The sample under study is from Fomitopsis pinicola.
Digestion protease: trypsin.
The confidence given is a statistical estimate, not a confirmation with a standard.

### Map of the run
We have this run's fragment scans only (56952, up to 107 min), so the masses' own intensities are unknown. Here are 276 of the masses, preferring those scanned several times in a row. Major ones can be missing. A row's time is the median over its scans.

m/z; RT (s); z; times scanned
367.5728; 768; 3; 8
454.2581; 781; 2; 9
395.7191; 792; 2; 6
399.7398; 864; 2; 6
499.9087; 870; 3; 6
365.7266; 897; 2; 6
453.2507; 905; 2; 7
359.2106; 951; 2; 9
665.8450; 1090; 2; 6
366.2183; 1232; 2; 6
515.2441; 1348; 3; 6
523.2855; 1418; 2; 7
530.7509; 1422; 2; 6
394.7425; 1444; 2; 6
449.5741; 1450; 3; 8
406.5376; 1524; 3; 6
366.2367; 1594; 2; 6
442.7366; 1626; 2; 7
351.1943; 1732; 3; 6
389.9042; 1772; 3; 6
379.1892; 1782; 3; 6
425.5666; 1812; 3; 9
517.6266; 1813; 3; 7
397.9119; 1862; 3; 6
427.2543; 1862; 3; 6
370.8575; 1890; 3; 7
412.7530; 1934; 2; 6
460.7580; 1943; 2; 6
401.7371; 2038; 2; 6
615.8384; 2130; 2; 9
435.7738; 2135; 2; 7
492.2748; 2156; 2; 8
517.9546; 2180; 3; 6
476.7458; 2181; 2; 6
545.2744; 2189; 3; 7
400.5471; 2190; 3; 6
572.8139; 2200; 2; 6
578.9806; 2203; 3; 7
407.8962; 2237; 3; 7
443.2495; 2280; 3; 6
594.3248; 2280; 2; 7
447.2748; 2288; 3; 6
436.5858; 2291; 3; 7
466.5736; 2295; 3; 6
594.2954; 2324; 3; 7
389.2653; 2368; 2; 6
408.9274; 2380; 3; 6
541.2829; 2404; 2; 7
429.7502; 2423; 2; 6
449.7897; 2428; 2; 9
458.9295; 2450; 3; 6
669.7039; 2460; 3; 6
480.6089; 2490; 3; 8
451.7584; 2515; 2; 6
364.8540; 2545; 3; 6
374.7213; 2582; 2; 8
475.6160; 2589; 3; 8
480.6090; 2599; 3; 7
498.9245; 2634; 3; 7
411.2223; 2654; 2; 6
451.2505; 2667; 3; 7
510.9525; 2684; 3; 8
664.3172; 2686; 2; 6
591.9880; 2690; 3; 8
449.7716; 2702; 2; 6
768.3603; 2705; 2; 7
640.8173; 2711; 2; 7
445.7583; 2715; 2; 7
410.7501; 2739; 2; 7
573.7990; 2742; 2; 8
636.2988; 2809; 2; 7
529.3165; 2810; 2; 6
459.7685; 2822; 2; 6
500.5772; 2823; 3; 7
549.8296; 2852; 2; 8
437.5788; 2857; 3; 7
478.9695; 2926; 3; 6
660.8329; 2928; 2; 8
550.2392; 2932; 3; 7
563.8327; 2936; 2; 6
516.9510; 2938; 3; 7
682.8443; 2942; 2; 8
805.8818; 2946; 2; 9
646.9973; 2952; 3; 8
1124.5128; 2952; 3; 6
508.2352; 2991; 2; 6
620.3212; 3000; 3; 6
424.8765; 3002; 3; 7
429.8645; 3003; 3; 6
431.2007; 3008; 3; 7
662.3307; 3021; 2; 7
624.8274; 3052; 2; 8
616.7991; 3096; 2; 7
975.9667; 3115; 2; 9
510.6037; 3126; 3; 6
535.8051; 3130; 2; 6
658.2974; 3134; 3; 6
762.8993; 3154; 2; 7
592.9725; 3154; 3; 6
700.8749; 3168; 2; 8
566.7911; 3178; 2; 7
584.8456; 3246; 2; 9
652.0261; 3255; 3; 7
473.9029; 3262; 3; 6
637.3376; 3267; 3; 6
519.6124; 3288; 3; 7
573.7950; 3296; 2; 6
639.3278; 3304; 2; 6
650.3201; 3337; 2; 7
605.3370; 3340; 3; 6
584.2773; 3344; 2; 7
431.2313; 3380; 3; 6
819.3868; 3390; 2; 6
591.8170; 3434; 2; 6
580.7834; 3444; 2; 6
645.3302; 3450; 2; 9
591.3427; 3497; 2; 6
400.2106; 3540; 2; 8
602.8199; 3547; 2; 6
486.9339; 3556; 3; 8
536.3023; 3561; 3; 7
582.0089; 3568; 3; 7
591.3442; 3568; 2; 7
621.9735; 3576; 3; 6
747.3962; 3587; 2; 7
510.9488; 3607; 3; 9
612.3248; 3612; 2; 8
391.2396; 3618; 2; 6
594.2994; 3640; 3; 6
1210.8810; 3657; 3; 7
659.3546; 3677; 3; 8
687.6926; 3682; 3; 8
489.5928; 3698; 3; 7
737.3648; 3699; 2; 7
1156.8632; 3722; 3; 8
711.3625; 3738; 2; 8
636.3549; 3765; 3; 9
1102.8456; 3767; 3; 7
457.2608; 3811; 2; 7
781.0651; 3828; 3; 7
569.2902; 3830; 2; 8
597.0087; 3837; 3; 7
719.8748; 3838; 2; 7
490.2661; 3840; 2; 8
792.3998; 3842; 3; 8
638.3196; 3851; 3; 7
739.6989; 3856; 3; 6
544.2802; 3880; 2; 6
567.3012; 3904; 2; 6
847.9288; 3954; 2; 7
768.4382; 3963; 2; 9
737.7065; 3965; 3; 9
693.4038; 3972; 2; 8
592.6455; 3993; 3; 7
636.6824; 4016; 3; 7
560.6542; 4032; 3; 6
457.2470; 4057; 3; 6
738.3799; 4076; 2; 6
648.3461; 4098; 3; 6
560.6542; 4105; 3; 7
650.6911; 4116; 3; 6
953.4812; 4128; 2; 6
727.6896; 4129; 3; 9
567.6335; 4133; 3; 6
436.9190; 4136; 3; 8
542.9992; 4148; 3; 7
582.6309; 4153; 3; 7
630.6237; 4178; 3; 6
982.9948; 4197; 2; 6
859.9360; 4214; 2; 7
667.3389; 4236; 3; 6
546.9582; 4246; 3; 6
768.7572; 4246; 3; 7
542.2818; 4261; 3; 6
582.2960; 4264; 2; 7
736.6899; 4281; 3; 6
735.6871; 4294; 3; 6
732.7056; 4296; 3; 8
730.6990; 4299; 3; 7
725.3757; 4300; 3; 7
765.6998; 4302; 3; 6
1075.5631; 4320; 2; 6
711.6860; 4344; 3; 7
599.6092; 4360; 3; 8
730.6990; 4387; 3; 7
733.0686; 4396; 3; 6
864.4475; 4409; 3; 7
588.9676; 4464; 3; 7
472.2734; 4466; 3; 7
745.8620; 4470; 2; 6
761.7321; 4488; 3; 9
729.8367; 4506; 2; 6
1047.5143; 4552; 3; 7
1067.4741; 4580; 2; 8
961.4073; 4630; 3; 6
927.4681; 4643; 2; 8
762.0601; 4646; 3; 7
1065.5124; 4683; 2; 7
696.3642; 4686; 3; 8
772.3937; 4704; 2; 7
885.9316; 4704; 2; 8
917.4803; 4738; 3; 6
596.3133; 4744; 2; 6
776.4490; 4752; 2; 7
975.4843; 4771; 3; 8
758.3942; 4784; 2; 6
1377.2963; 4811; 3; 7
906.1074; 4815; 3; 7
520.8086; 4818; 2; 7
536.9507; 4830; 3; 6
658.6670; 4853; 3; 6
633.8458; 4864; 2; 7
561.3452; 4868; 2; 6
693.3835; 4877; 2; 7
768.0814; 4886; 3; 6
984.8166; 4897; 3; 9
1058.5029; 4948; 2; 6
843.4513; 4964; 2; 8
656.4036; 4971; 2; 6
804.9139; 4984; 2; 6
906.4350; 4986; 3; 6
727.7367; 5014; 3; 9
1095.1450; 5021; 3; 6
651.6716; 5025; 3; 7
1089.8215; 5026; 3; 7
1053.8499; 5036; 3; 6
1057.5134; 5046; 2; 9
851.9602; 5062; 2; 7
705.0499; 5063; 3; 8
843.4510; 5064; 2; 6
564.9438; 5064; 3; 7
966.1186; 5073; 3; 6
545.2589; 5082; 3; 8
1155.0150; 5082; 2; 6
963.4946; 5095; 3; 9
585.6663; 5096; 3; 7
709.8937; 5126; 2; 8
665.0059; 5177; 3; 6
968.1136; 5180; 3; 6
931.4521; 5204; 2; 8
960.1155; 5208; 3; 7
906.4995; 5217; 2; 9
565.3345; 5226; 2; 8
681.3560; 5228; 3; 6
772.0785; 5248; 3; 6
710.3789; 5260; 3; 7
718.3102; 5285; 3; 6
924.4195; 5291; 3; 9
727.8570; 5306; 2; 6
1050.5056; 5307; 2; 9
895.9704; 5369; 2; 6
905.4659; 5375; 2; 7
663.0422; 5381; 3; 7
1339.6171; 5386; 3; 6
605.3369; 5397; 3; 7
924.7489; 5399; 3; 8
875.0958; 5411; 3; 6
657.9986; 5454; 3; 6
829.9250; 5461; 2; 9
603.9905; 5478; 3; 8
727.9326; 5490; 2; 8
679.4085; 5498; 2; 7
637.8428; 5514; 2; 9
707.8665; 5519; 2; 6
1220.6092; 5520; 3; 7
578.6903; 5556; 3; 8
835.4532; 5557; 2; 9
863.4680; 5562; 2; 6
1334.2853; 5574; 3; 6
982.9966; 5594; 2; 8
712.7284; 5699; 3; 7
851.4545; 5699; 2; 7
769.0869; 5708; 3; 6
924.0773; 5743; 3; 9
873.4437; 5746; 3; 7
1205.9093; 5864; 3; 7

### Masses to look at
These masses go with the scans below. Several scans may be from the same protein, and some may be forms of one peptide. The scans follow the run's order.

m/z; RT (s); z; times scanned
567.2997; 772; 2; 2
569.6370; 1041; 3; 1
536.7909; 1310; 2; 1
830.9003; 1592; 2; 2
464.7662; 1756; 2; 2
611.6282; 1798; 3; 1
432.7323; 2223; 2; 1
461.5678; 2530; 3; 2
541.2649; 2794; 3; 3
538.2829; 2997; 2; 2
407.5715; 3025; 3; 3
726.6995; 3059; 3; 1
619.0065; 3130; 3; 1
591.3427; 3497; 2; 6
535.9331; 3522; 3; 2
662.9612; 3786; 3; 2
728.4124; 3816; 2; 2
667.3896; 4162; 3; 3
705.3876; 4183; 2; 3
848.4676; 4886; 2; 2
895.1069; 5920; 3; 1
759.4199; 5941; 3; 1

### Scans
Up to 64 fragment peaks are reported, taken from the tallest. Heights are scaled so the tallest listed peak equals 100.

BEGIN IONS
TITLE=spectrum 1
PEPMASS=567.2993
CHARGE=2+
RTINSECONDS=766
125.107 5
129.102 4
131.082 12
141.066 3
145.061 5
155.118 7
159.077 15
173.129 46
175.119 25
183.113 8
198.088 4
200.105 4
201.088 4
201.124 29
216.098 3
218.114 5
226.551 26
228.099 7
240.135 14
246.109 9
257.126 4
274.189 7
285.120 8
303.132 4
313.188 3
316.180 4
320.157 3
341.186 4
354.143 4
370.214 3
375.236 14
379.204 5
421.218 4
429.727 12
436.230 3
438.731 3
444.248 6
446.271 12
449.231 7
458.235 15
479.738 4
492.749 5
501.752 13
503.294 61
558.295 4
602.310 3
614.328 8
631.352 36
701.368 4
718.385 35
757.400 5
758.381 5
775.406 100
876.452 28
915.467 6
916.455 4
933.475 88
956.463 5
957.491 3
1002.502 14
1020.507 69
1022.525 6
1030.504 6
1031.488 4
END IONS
Ion assignments: 131.082 is int GT-28, 141.066 is int GT-18, 145.061 is int SG, 159.077 is int GT, 173.129 is a2, 175.119 is y1, 183.113 is b2-18, 198.088 is int SQ-18, 201.124 is b2, 216.098 is int SQ, 228.099 is int SGT-18, 240.135 is b3-18, 246.109 is int SGT, 257.126 is int QGA, 274.189 is y2, 303.132 is int SGTG, 316.180 is y6^2, 341.186 is b4-18, 375.236 is y3, 379.204 is y8-18^2, 429.727 is y9-18^2, 438.731 is y9^2, 446.271 is y4, 458.235 is y10-18^2, 501.752 is y11-18^2, 503.294 is y5, 558.295 is parent-18^2, 614.328 is y6-17, 631.352 is y6, 718.385 is y7, 757.400 is y8-18, 758.381 is y8-17, 775.406 is y8, 876.452 is y9, 915.467 is y10-18, 916.455 is y10-17, 933.475 is y10, 1002.502 is y11-18, 1020.507 is y11
Leading candidate: LSGTGSQGATVR (very high, 99%)

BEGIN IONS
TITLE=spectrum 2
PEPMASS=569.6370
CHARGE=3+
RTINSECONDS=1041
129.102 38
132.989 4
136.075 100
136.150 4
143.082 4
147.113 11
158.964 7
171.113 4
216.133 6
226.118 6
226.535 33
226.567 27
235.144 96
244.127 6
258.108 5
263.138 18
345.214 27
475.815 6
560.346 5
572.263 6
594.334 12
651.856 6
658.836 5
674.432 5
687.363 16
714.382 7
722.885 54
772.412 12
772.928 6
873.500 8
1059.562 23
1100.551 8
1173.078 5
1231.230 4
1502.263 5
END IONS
Ion assignments: 129.102 is y1-18, 136.075 is Imm-Y, 143.082 is int AA, 147.113 is y1, 171.113 is int VA, 216.133 is int SK, 235.144 is a2, 244.127 is int DK, 258.108 is int AAD, 263.138 is b2, 345.214 is y3, 560.346 is y5, 594.334 is y11^2, 651.856 is y12^2, 687.363 is y13^2, 714.382 is y14-17^2, 722.885 is y14^2, 772.412 is y15^2, 873.500 is y8, 1059.562 is y10
Leading candidate: YVAADKGEAELSKPTK (very high, 99%)

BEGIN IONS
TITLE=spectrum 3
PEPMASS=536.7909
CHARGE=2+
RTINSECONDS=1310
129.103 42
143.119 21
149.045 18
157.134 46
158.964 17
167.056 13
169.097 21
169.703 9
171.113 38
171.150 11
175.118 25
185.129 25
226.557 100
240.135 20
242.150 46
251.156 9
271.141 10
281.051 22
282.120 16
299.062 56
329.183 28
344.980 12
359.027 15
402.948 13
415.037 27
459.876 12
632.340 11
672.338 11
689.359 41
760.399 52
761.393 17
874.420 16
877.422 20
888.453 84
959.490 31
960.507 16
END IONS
Ion assignments: 157.134 is a2, 175.118 is y1, 185.129 is b2, 242.150 is b3, 271.141 is int AGAA, 329.183 is int TNL, 632.340 is y5, 672.338 is y6-17, 689.359 is y6, 760.399 is y7, 888.453 is y9, 959.490 is y10
Leading candidate: LAGAAGTNLER (very high, 99%)

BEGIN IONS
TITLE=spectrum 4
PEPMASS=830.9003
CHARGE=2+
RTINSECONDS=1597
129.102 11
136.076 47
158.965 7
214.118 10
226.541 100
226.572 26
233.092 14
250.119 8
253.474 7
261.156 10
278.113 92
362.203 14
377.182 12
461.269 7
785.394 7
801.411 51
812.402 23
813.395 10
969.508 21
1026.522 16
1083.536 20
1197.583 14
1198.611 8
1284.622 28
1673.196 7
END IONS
Ion assignments: 129.102 is y1-18, 136.076 is Imm-Y, 214.118 is int NV, 250.119 is a2, 261.156 is y2, 278.113 is b2, 362.203 is y3, 377.182 is b3, 461.269 is y4, 801.411 is y7, 969.508 is y9, 1026.522 is y10, 1083.536 is y11, 1197.583 is y12, 1284.622 is y13
Leading candidate: YNVSNGGPAPENVTNK (very high, 99%)

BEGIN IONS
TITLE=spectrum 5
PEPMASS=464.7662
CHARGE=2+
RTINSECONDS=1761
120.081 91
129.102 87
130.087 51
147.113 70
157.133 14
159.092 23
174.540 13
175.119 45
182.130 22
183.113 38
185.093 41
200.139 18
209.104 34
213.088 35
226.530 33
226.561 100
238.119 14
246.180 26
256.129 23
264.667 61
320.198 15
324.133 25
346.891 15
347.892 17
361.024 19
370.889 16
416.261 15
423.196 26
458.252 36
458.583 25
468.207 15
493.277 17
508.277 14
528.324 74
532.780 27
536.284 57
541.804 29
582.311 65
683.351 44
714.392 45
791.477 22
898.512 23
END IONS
Ion assignments: 120.081 is Imm-F, 129.102 is y1-18, 130.087 is y1-17, 147.113 is y1, 209.104 is b2, 246.180 is y2, 324.133 is b3, 423.196 is b4, 536.284 is b5, 683.351 is b6, 791.477 is y7
Leading candidate: HADVLFVK (very high, 99%)

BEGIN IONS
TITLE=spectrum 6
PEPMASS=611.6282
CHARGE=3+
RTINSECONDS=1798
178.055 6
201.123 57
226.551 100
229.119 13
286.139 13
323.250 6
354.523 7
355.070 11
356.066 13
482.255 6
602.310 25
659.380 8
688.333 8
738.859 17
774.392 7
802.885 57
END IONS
Ion assignments: 201.123 is a2, 229.119 is b2, 286.139 is b3, 602.310 is y11^2, 659.380 is y6, 688.333 is y13^2, 738.859 is y14^2, 802.885 is y16^2
Leading candidate: DLGATGDGRTDDTAALQR (high, 90%)

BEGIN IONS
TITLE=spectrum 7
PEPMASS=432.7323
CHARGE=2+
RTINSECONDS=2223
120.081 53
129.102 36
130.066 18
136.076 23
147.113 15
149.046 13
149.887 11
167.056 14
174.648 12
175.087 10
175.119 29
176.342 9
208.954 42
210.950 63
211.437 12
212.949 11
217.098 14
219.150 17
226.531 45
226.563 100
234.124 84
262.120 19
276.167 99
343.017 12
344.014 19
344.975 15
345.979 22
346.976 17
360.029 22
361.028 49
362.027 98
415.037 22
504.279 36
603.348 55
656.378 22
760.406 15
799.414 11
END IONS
Ion assignments: 120.081 is Imm-F, 175.119 is y1, 234.124 is a2, 262.120 is b2, 276.167 is y2, 504.279 is y4, 603.348 is y5
Leading candidate: NFVIDTR (high, 90%)

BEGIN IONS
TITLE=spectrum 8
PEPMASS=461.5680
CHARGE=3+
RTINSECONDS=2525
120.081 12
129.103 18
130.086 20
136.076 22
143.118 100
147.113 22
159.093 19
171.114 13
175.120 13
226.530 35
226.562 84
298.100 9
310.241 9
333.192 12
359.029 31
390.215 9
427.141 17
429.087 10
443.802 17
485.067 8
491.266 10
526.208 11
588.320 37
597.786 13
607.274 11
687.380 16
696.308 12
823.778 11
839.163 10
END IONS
Ion assignments: 129.103 is y1-18, 130.086 is y1-17, 143.118 is a2, 147.113 is y1, 159.093 is Imm-W, 171.114 is b2, 298.100 is int C(cam)H, 333.192 is y2, 390.215 is y3, 427.141 is int EC(cam)H, 491.266 is y4, 526.208 is int EC(cam)HV, 588.320 is y5, 597.786 is y10-18^2, 687.380 is y6, 696.308 is b6
Leading candidate: GLEC(cam)HVVPTGWK (very high, 99%)

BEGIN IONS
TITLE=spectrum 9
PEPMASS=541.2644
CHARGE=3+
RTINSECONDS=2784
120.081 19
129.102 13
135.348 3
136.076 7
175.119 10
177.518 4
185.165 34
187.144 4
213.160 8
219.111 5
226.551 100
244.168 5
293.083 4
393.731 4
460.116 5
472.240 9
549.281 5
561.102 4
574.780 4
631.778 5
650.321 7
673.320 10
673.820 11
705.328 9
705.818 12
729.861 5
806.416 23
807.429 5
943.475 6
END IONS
Ion assignments: 120.081 is Imm-F, 136.076 is Imm-Y, 175.119 is y1, 185.165 is a2, 213.160 is b2, 472.240 is y9^2, 549.281 is y5, 631.778 is y12^2, 650.321 is y6, 673.320 is y13-64^2, 673.820 is y13-64^2+i, 705.328 is y13^2, 806.416 is y8, 943.475 is y9
Leading candidate: VLFDGM(ox)HGVTGPYGR (very high, 99%)

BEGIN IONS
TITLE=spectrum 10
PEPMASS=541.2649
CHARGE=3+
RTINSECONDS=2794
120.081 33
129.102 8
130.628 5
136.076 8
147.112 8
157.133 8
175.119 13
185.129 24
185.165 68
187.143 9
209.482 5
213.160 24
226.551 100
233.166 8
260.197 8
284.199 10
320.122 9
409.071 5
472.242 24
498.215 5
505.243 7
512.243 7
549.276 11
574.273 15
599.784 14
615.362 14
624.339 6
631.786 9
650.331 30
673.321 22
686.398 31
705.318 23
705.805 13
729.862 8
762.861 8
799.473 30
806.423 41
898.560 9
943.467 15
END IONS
The same precursor as scan 9 and at about the same time. Recurring here: scan 9's y1, y5, y6, y8, y9, y9^2, y12^2 and y13^2.
Ion assignments: 120.081 is Imm-F, 136.076 is Imm-Y, 175.119 is y1, 185.165 is a2, 213.160 is b2, 320.122 is int FDG, 472.242 is y9^2, 549.276 is y5, 574.273 is y11^2, 599.784 is y12-64^2, 631.786 is y12^2, 650.331 is y6, 673.321 is y13-64^2, 705.318 is y13^2, 806.423 is y8, 943.467 is y9
Leading candidate: VLFDGM(ox)HGVTGPYGR (very high, 99%)

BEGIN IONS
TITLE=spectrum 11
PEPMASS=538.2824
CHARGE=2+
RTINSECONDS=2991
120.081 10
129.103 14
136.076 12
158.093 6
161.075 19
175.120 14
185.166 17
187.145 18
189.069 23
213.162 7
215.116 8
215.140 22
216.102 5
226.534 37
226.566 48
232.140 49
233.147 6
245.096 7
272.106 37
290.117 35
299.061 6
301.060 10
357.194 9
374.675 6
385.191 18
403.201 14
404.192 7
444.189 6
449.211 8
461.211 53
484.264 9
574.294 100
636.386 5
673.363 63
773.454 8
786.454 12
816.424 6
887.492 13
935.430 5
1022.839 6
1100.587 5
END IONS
Ion assignments: 158.093 is y1-17, 161.075 is a2, 175.120 is y1, 185.166 is int LV-28, 187.145 is int TL-28, 189.069 is b2, 213.162 is int LV, 215.116 is y2-17, 215.140 is int TL, 232.140 is y2, 272.106 is b3-18, 290.117 is b3, 385.191 is b4-18, 403.201 is b4, 404.192 is y4, 444.189 is y5-17, 461.211 is y5, 484.264 is b5-18, 574.294 is y6, 673.363 is y7, 786.454 is y8, 887.492 is y9
Leading candidate: GMTLVIGGDGR (very high, 99%)

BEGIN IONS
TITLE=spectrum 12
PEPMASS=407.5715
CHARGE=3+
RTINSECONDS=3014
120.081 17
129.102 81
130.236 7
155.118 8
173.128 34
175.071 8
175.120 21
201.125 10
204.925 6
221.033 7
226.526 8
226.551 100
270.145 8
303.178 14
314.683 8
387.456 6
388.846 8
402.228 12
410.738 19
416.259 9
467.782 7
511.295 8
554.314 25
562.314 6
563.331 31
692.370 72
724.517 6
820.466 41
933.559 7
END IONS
Ion assignments: 120.081 is Imm-F, 173.128 is a2, 175.071 is int SS, 175.120 is y1, 201.125 is b2, 270.145 is b3-18, 303.178 is y2, 402.228 is y6-17^2, 410.738 is y6^2, 416.259 is y3, 554.314 is y9^2, 563.331 is y4, 692.370 is y5, 820.466 is y6, 933.559 is y7
Leading candidate: LSSLKEFLQR (very high, 99%)

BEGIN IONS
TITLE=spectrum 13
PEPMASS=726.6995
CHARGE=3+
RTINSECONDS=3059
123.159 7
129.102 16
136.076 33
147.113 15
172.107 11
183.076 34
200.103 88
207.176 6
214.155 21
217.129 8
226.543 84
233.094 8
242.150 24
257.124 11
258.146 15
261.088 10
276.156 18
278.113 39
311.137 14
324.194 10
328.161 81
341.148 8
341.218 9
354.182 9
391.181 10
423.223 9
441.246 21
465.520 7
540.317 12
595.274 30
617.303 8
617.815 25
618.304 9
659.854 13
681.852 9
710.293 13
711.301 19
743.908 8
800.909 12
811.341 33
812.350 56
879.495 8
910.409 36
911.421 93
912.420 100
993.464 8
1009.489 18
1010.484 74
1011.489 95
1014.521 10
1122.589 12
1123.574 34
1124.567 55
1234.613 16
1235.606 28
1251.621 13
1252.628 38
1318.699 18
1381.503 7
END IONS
Relative to scan 4, this peptide measures about 517.29 Da heavier. The peaks in common include scan 4's b2. Moved by the same mass: scan 4's y3 to 879.495 (y7 here), y7 to 1318.699 (y11 here).
Ion assignments: 129.102 is y1-18, 136.076 is Imm-Y, 147.113 is y1, 258.146 is y2-18, 261.088 is b2-17, 276.156 is y2, 278.113 is b2, 324.194 is y5-17^2, 423.223 is y3, 659.854 is y11^2, 879.495 is y7, 1318.699 is y11
Leading candidate: YNVSNGGPAPENVTNKIFEK (high, 90%)
Probable co-eluting peptide: AQQLVVTDGFDEK, 2+, precursor 725.36. Ions: 200.103 is b2, 328.161 is b3, 391.181 is y3, 441.246 is b4, 540.317 is b5, 595.274 is y5, 811.341 is y7, 910.409 is y8, 1009.489 is y9

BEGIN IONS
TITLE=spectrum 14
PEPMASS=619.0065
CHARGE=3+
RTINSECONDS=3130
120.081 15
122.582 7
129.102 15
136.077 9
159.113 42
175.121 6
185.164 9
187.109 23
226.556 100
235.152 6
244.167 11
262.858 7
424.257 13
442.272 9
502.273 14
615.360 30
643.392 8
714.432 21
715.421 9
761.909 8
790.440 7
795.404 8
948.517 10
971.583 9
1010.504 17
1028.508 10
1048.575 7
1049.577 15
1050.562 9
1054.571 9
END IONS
Ion assignments: 175.121 is y1, 502.273 is y4, 615.360 is y5, 714.432 is y6, 795.404 is b8-18, 971.583 is y9, 1010.504 is b11-18, 1028.508 is b11
Leading candidate: SSVHTTSLAGSLVLNNVR (high, 90%)

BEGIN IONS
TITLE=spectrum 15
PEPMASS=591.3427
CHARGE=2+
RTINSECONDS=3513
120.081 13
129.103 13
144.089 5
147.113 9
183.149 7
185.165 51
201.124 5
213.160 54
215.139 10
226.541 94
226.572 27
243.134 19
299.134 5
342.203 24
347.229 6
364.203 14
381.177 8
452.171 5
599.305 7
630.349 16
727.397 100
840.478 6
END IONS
Ion assignments: 129.103 is y1-18, 147.113 is y1, 185.165 is a2, 201.124 is int LS, 213.160 is b2, 215.139 is int LE-28, 243.134 is int LE, 342.203 is b3, 347.229 is y3, 364.203 is y7^2, 381.177 is int PPAD, 630.349 is y6, 727.397 is y7, 840.478 is y8
Leading candidate: VLELPPADLSK (very high, 99%)

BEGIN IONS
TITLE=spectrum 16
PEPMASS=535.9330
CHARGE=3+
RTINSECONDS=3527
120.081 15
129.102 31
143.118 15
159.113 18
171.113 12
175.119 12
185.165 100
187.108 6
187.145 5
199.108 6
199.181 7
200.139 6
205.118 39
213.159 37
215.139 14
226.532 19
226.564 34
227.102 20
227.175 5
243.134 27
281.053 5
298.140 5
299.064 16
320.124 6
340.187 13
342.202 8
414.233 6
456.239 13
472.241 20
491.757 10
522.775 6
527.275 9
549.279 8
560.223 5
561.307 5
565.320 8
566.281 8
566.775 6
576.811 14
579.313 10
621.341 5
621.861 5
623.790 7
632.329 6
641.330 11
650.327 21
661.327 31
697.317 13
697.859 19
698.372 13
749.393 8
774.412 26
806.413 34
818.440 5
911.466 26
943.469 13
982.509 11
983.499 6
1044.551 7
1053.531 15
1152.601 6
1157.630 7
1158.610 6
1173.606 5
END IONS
Against scan 9, this peptide measures about 15.99 Da lighter. The peaks in common include scan 9's b2, y1, y5, y6, y8, y9 and y9^2. Moved by the same mass, divided by the ion's charge: scan 9's y12^2 to 623.790, y13^2 to 697.317.
Ion assignments: 120.081 is Imm-F, 175.119 is y1, 185.165 is a2, 213.159 is b2, 320.124 is int FDG, 472.241 is y9^2, 549.279 is y5, 566.281 is y11^2, 623.790 is y12^2, 650.327 is y6, 697.317 is y13^2, 749.393 is y7, 806.413 is y8, 943.469 is y9
Leading candidate: VLFDGMHGVTGPYGR (very high, 99%)
Probable co-eluting peptide: LVLEVAAHLGENSVR, 3+, precursor 536.30. Ions: 661.327 is y6, 774.412 is y7, 911.466 is y8, 982.509 is y9

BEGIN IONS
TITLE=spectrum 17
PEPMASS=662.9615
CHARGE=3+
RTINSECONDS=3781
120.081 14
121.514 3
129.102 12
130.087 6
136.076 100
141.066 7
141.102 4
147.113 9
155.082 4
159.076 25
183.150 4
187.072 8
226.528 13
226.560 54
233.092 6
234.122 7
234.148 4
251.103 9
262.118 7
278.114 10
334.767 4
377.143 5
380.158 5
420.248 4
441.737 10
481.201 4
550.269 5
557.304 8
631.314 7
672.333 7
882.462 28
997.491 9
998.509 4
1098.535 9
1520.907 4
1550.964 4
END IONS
Ion assignments: 120.081 is Imm-F, 129.102 is y1-18, 130.087 is y1-17, 136.076 is Imm-Y, 147.113 is y1, 159.076 is a2, 187.072 is b2, 234.122 is int NF-28, 234.148 is y2, 262.118 is int NF, 278.114 is int YN, 377.143 is int NFD, 420.248 is y4, 441.737 is y8^2, 557.304 is y5, 631.314 is y11^2, 672.333 is y6, 882.462 is y8, 997.491 is y9, 1098.535 is y10
Leading candidate: DAYNFDYTDPIDHSVSK (very high, 99%)

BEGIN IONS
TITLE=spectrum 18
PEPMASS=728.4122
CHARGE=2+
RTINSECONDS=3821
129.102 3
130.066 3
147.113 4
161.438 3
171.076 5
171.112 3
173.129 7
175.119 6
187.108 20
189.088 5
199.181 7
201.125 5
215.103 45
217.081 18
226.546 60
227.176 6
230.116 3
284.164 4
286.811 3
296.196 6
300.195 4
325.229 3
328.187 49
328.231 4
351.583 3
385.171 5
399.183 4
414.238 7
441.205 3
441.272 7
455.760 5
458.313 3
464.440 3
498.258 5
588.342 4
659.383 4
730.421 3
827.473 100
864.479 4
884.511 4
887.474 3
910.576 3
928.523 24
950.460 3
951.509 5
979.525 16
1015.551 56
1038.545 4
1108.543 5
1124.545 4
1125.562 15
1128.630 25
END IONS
Ion assignments: 171.076 is int ST-18, 173.129 is int LS-28, 175.119 is y1, 187.108 is a2, 189.088 is int ST, 199.181 is int IL-28, 201.125 is int LS, 215.103 is b2, 227.176 is int IL, 230.116 is int AAS, 300.195 is a3, 328.187 is b3, 414.238 is y8^2, 441.272 is b4, 455.760 is y9-18^2, 588.342 is y5, 659.383 is y6, 730.421 is y7, 827.473 is y8, 928.523 is y9, 1015.551 is y10, 1128.630 is y11
Leading candidate: DVILSTPAASNVIR (very high, 99%)

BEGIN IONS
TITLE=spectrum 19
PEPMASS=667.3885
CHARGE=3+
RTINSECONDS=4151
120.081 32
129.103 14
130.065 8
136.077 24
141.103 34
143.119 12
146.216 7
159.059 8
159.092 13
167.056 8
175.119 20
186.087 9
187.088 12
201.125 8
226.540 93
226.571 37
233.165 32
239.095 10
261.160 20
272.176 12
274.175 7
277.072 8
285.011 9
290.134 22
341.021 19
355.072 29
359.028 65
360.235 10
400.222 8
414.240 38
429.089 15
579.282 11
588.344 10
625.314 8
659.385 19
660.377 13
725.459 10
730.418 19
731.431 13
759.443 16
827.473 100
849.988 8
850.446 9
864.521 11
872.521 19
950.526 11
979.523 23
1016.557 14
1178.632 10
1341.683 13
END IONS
Against scan 18, the neutral mass is about 544.33 Da heavier. Recurring here: that scan's y1, y5, y6, y7, y8 and y8^2. Shifted by that mass: scan 18's b2 to 759.443 (b7 here), b3 to 872.521 (b8 here).
Ion assignments: 120.081 is Imm-F, 175.119 is y1, 233.165 is a2, 261.160 is b2, 360.235 is b3, 400.222 is int VGKD, 414.240 is y8^2, 588.344 is y5, 659.385 is y6, 660.377 is b6, 730.418 is y7, 759.443 is b7, 827.473 is y8, 872.521 is b8
Leading candidate: FIVGKDVILSTPAASNVIR (very high, 99%)

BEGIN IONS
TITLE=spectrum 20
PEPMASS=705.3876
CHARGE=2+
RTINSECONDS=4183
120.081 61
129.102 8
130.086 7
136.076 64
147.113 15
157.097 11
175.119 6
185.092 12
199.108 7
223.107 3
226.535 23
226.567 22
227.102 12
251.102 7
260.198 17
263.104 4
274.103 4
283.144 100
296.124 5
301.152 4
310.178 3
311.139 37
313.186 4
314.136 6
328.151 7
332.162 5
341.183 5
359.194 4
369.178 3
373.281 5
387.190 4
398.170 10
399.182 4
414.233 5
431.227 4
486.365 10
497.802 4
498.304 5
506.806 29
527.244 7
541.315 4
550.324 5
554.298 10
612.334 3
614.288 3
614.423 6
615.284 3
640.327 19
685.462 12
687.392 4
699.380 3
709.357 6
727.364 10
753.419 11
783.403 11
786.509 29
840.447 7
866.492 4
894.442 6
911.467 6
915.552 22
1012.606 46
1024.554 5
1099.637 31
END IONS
Ion assignments: 120.081 is Imm-F, 129.102 is y1-18, 130.086 is y1-17, 136.076 is Imm-Y, 147.113 is y1, 157.097 is int SP-28, 185.092 is int SP, 199.108 is int PE-28, 223.107 is int YS-28, 227.102 is int PE, 251.102 is int YS, 260.198 is y2, 283.144 is a2, 296.124 is int SPE-18, 301.152 is int TAQ, 311.139 is b2, 313.186 is int AQL, 314.136 is int SPE, 328.151 is int PET, 373.281 is y3, 398.170 is b3, 414.233 is int TAQL, 486.365 is y4, 497.802 is y9-18^2, 498.304 is y9-18^2+i, 506.806 is y9^2, 527.244 is int PETAQ, 541.315 is y10-18^2, 550.324 is y10^2, 614.423 is y5, 640.327 is int PETAQL, 685.462 is y6, 786.509 is y7, 915.552 is y8, 1012.606 is y9, 1099.637 is y10
Leading candidate: FYSPETAQLILK (very high, 99%)
Probable co-eluting peptide: ESGLLQAASPFYK, 2+, precursor 705.87. Ions: 274.103 is b3, 310.178 is y2, 387.190 is b4, 554.298 is y4, 783.403 is y7, 911.467 is y8, 1024.554 is y9

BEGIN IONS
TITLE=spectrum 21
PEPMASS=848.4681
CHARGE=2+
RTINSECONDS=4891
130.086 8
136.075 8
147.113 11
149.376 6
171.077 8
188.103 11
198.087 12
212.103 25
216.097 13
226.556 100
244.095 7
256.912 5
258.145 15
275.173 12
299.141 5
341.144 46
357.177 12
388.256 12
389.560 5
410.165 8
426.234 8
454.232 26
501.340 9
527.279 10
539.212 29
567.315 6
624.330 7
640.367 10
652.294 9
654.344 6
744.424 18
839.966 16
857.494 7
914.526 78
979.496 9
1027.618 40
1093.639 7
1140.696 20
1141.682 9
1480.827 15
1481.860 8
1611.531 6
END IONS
Ion assignments: 130.086 is y1-17, 147.113 is y1, 188.103 is a2, 198.087 is b2-18, 212.103 is int PN, 216.097 is b2, 258.145 is y2-17, 275.173 is y2, 341.144 is int PNE, 357.177 is int NEL, 388.256 is y3, 410.165 is b4-17, 454.232 is int PNEL, 501.340 is y4, 539.212 is b5-17, 567.315 is int PNELI, 624.330 is int PNELIG, 652.294 is b6-17, 744.424 is y6, 839.966 is parent-17^2, 857.494 is y7, 914.526 is y8, 1027.618 is y9, 1140.696 is y10, 1480.827 is y13
Leading candidate: QSPNELIGINELLQK (very high, 99%)

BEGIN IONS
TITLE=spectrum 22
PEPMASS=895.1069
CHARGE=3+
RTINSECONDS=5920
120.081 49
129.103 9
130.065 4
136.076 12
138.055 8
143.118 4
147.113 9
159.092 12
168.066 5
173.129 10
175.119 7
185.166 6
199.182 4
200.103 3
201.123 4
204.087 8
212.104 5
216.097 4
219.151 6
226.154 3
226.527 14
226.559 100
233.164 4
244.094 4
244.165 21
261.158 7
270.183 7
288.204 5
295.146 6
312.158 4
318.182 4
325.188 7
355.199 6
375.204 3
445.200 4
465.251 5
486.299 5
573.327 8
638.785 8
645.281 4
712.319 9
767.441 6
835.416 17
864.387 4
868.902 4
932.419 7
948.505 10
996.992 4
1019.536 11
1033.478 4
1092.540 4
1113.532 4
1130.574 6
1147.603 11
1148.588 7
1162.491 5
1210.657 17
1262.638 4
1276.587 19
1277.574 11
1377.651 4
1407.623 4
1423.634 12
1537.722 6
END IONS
Ion assignments: 120.081 is Imm-F, 129.103 is y1-18, 136.076 is Imm-Y, 147.113 is y1, 219.151 is a2, 226.154 is y2-18, 244.165 is y2, 355.199 is y3-18, 375.204 is b3, 486.299 is y4, 573.327 is y5, 638.785 is b10^2, 712.319 is b11^2, 835.416 is y7, 932.419 is b7, 948.505 is y8, 1019.536 is y9, 1033.478 is b8, 1130.574 is y10-17, 1147.603 is y10, 1423.634 is b11
Leading candidate: VFQQEHYTENFIQAIFDSIEPK (very high, 99%)

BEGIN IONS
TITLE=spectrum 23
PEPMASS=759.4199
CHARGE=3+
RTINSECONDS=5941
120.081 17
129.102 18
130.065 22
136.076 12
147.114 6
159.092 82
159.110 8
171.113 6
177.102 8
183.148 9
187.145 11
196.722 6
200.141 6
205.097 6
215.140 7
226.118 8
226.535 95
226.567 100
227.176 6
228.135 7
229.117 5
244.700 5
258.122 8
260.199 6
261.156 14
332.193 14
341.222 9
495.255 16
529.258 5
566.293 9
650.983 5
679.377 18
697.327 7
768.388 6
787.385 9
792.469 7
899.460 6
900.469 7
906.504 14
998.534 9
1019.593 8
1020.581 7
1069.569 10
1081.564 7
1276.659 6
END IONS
Ion assignments: 129.102 is y1-18, 136.076 is Imm-Y, 147.114 is y1, 159.092 is Imm-W, 261.156 is y2, 332.193 is y3, 495.255 is y4, 529.258 is b5, 566.293 is y5, 679.377 is y6, 697.327 is b6-18, 792.469 is y7, 899.460 is b8, 900.469 is b8+i, 906.504 is y8, 998.534 is b9, 1019.593 is y9, 1069.569 is b10
Leading candidate: EKDGVWAIVAWLNILAYANK picked at isotope +2 (very high, 99%)

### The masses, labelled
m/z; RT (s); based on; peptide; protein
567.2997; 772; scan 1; LSGTGSQGATVR; phosphoglucomutase (alpha-D-glucose-1,6-bisphosphate-dependent) (S8EFE5)
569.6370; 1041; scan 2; YVAADKGEAELSKPTK; phosphoglucomutase (alpha-D-glucose-1,6-bisphosphate-dependent) (S8EFE5)
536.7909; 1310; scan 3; LAGAAGTNLER; Rhamnogalacturonase A/B/Epimerase-like pectate lyase domain-containing protein (S8FKY1)
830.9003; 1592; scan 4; YNVSNGGPAPENVTNK; phosphoglucomutase (alpha-D-glucose-1,6-bisphosphate-dependent) (S8EFE5)
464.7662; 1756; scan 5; HADVLFVK; Uncharacterized protein (S8EC81)
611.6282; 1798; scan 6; DLGATGDGRTDDTAALQR; Rhamnogalacturonase A/B/Epimerase-like pectate lyase domain-containing protein (S8FKY1)
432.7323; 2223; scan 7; NFVIDTR; Rhamnogalacturonase A/B/Epimerase-like pectate lyase domain-containing protein (S8FKY1)
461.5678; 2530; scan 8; GLEC(cam)HVVPTGWK; phosphoglucomutase (alpha-D-glucose-1,6-bisphosphate-dependent) (S8EFE5)
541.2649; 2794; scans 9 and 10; VLFDGM(ox)HGVTGPYGR; phosphoglucomutase (alpha-D-glucose-1,6-bisphosphate-dependent) (S8EFE5)
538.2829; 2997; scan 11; GMTLVIGGDGR; phosphoglucomutase (alpha-D-glucose-1,6-bisphosphate-dependent) (S8EFE5)
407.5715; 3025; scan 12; LSSLKEFLQR; phosphoglucomutase (alpha-D-glucose-1,6-bisphosphate-dependent) (S8EFE5)
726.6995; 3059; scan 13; YNVSNGGPAPENVTNKIFEK; phosphoglucomutase (alpha-D-glucose-1,6-bisphosphate-dependent) (S8EFE5)
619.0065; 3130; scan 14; SSVHTTSLAGSLVLNNVR; Rhamnogalacturonase A/B/Epimerase-like pectate lyase domain-containing protein (S8FKY1)
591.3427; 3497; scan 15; VLELPPADLSK; phosphoglucomutase (alpha-D-glucose-1,6-bisphosphate-dependent) (S8EFE5)
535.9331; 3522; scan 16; VLFDGMHGVTGPYGR; phosphoglucomutase (alpha-D-glucose-1,6-bisphosphate-dependent) (S8EFE5)
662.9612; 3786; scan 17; DAYNFDYTDPIDHSVSK; phosphoglucomutase (alpha-D-glucose-1,6-bisphosphate-dependent) (S8EFE5)
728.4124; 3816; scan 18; DVILSTPAASNVIR; phosphoglucomutase (alpha-D-glucose-1,6-bisphosphate-dependent) (S8EFE5)
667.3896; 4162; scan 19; FIVGKDVILSTPAASNVIR; phosphoglucomutase (alpha-D-glucose-1,6-bisphosphate-dependent) (S8EFE5)
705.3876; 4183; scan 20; FYSPETAQLILK; phosphoglucomutase (alpha-D-glucose-1,6-bisphosphate-dependent) (S8EFE5)
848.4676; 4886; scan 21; QSPNELIGINELLQK; phosphoglucomutase (alpha-D-glucose-1,6-bisphosphate-dependent) (S8EFE5)
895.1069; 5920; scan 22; VFQQEHYTENFIQAIFDSIEPK; phosphoglucomutase (alpha-D-glucose-1,6-bisphosphate-dependent) (S8EFE5)
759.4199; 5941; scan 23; EKDGVWAIVAWLNILAYANK picked at isotope +2; phosphoglucomutase (alpha-D-glucose-1,6-bisphosphate-dependent) (S8EFE5)

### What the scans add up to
- Scans 1, 2, 4, 8, 9, 10, 11, 12, 13, 15, 16, 17, 18, 19, 20, 21, 22 and 23: 16 peptides of phosphoglucomutase (alpha-D-glucose-1,6-bisphosphate-dependent) (FOMPIDRAFT_1022996, S8EFE5, Fomitopsis schrenkii). These scans cover residues 29-73, 83-101, 128-147, 156-166, 212-226, 341-352, 380-414, 471-487, 505-516, 522-537 and 550-559 of its 566 residues.
- Scans 3, 6, 7 and 14: 4 peptides of Rhamnogalacturonase A/B/Epimerase-like pectate lyase domain-containing protein (FOMPIDRAFT_141879, S8FKY1, Fomitopsis schrenkii). These scans cover residues 154-160, 297-314, 398-415 and 523-533 of its 749 residues.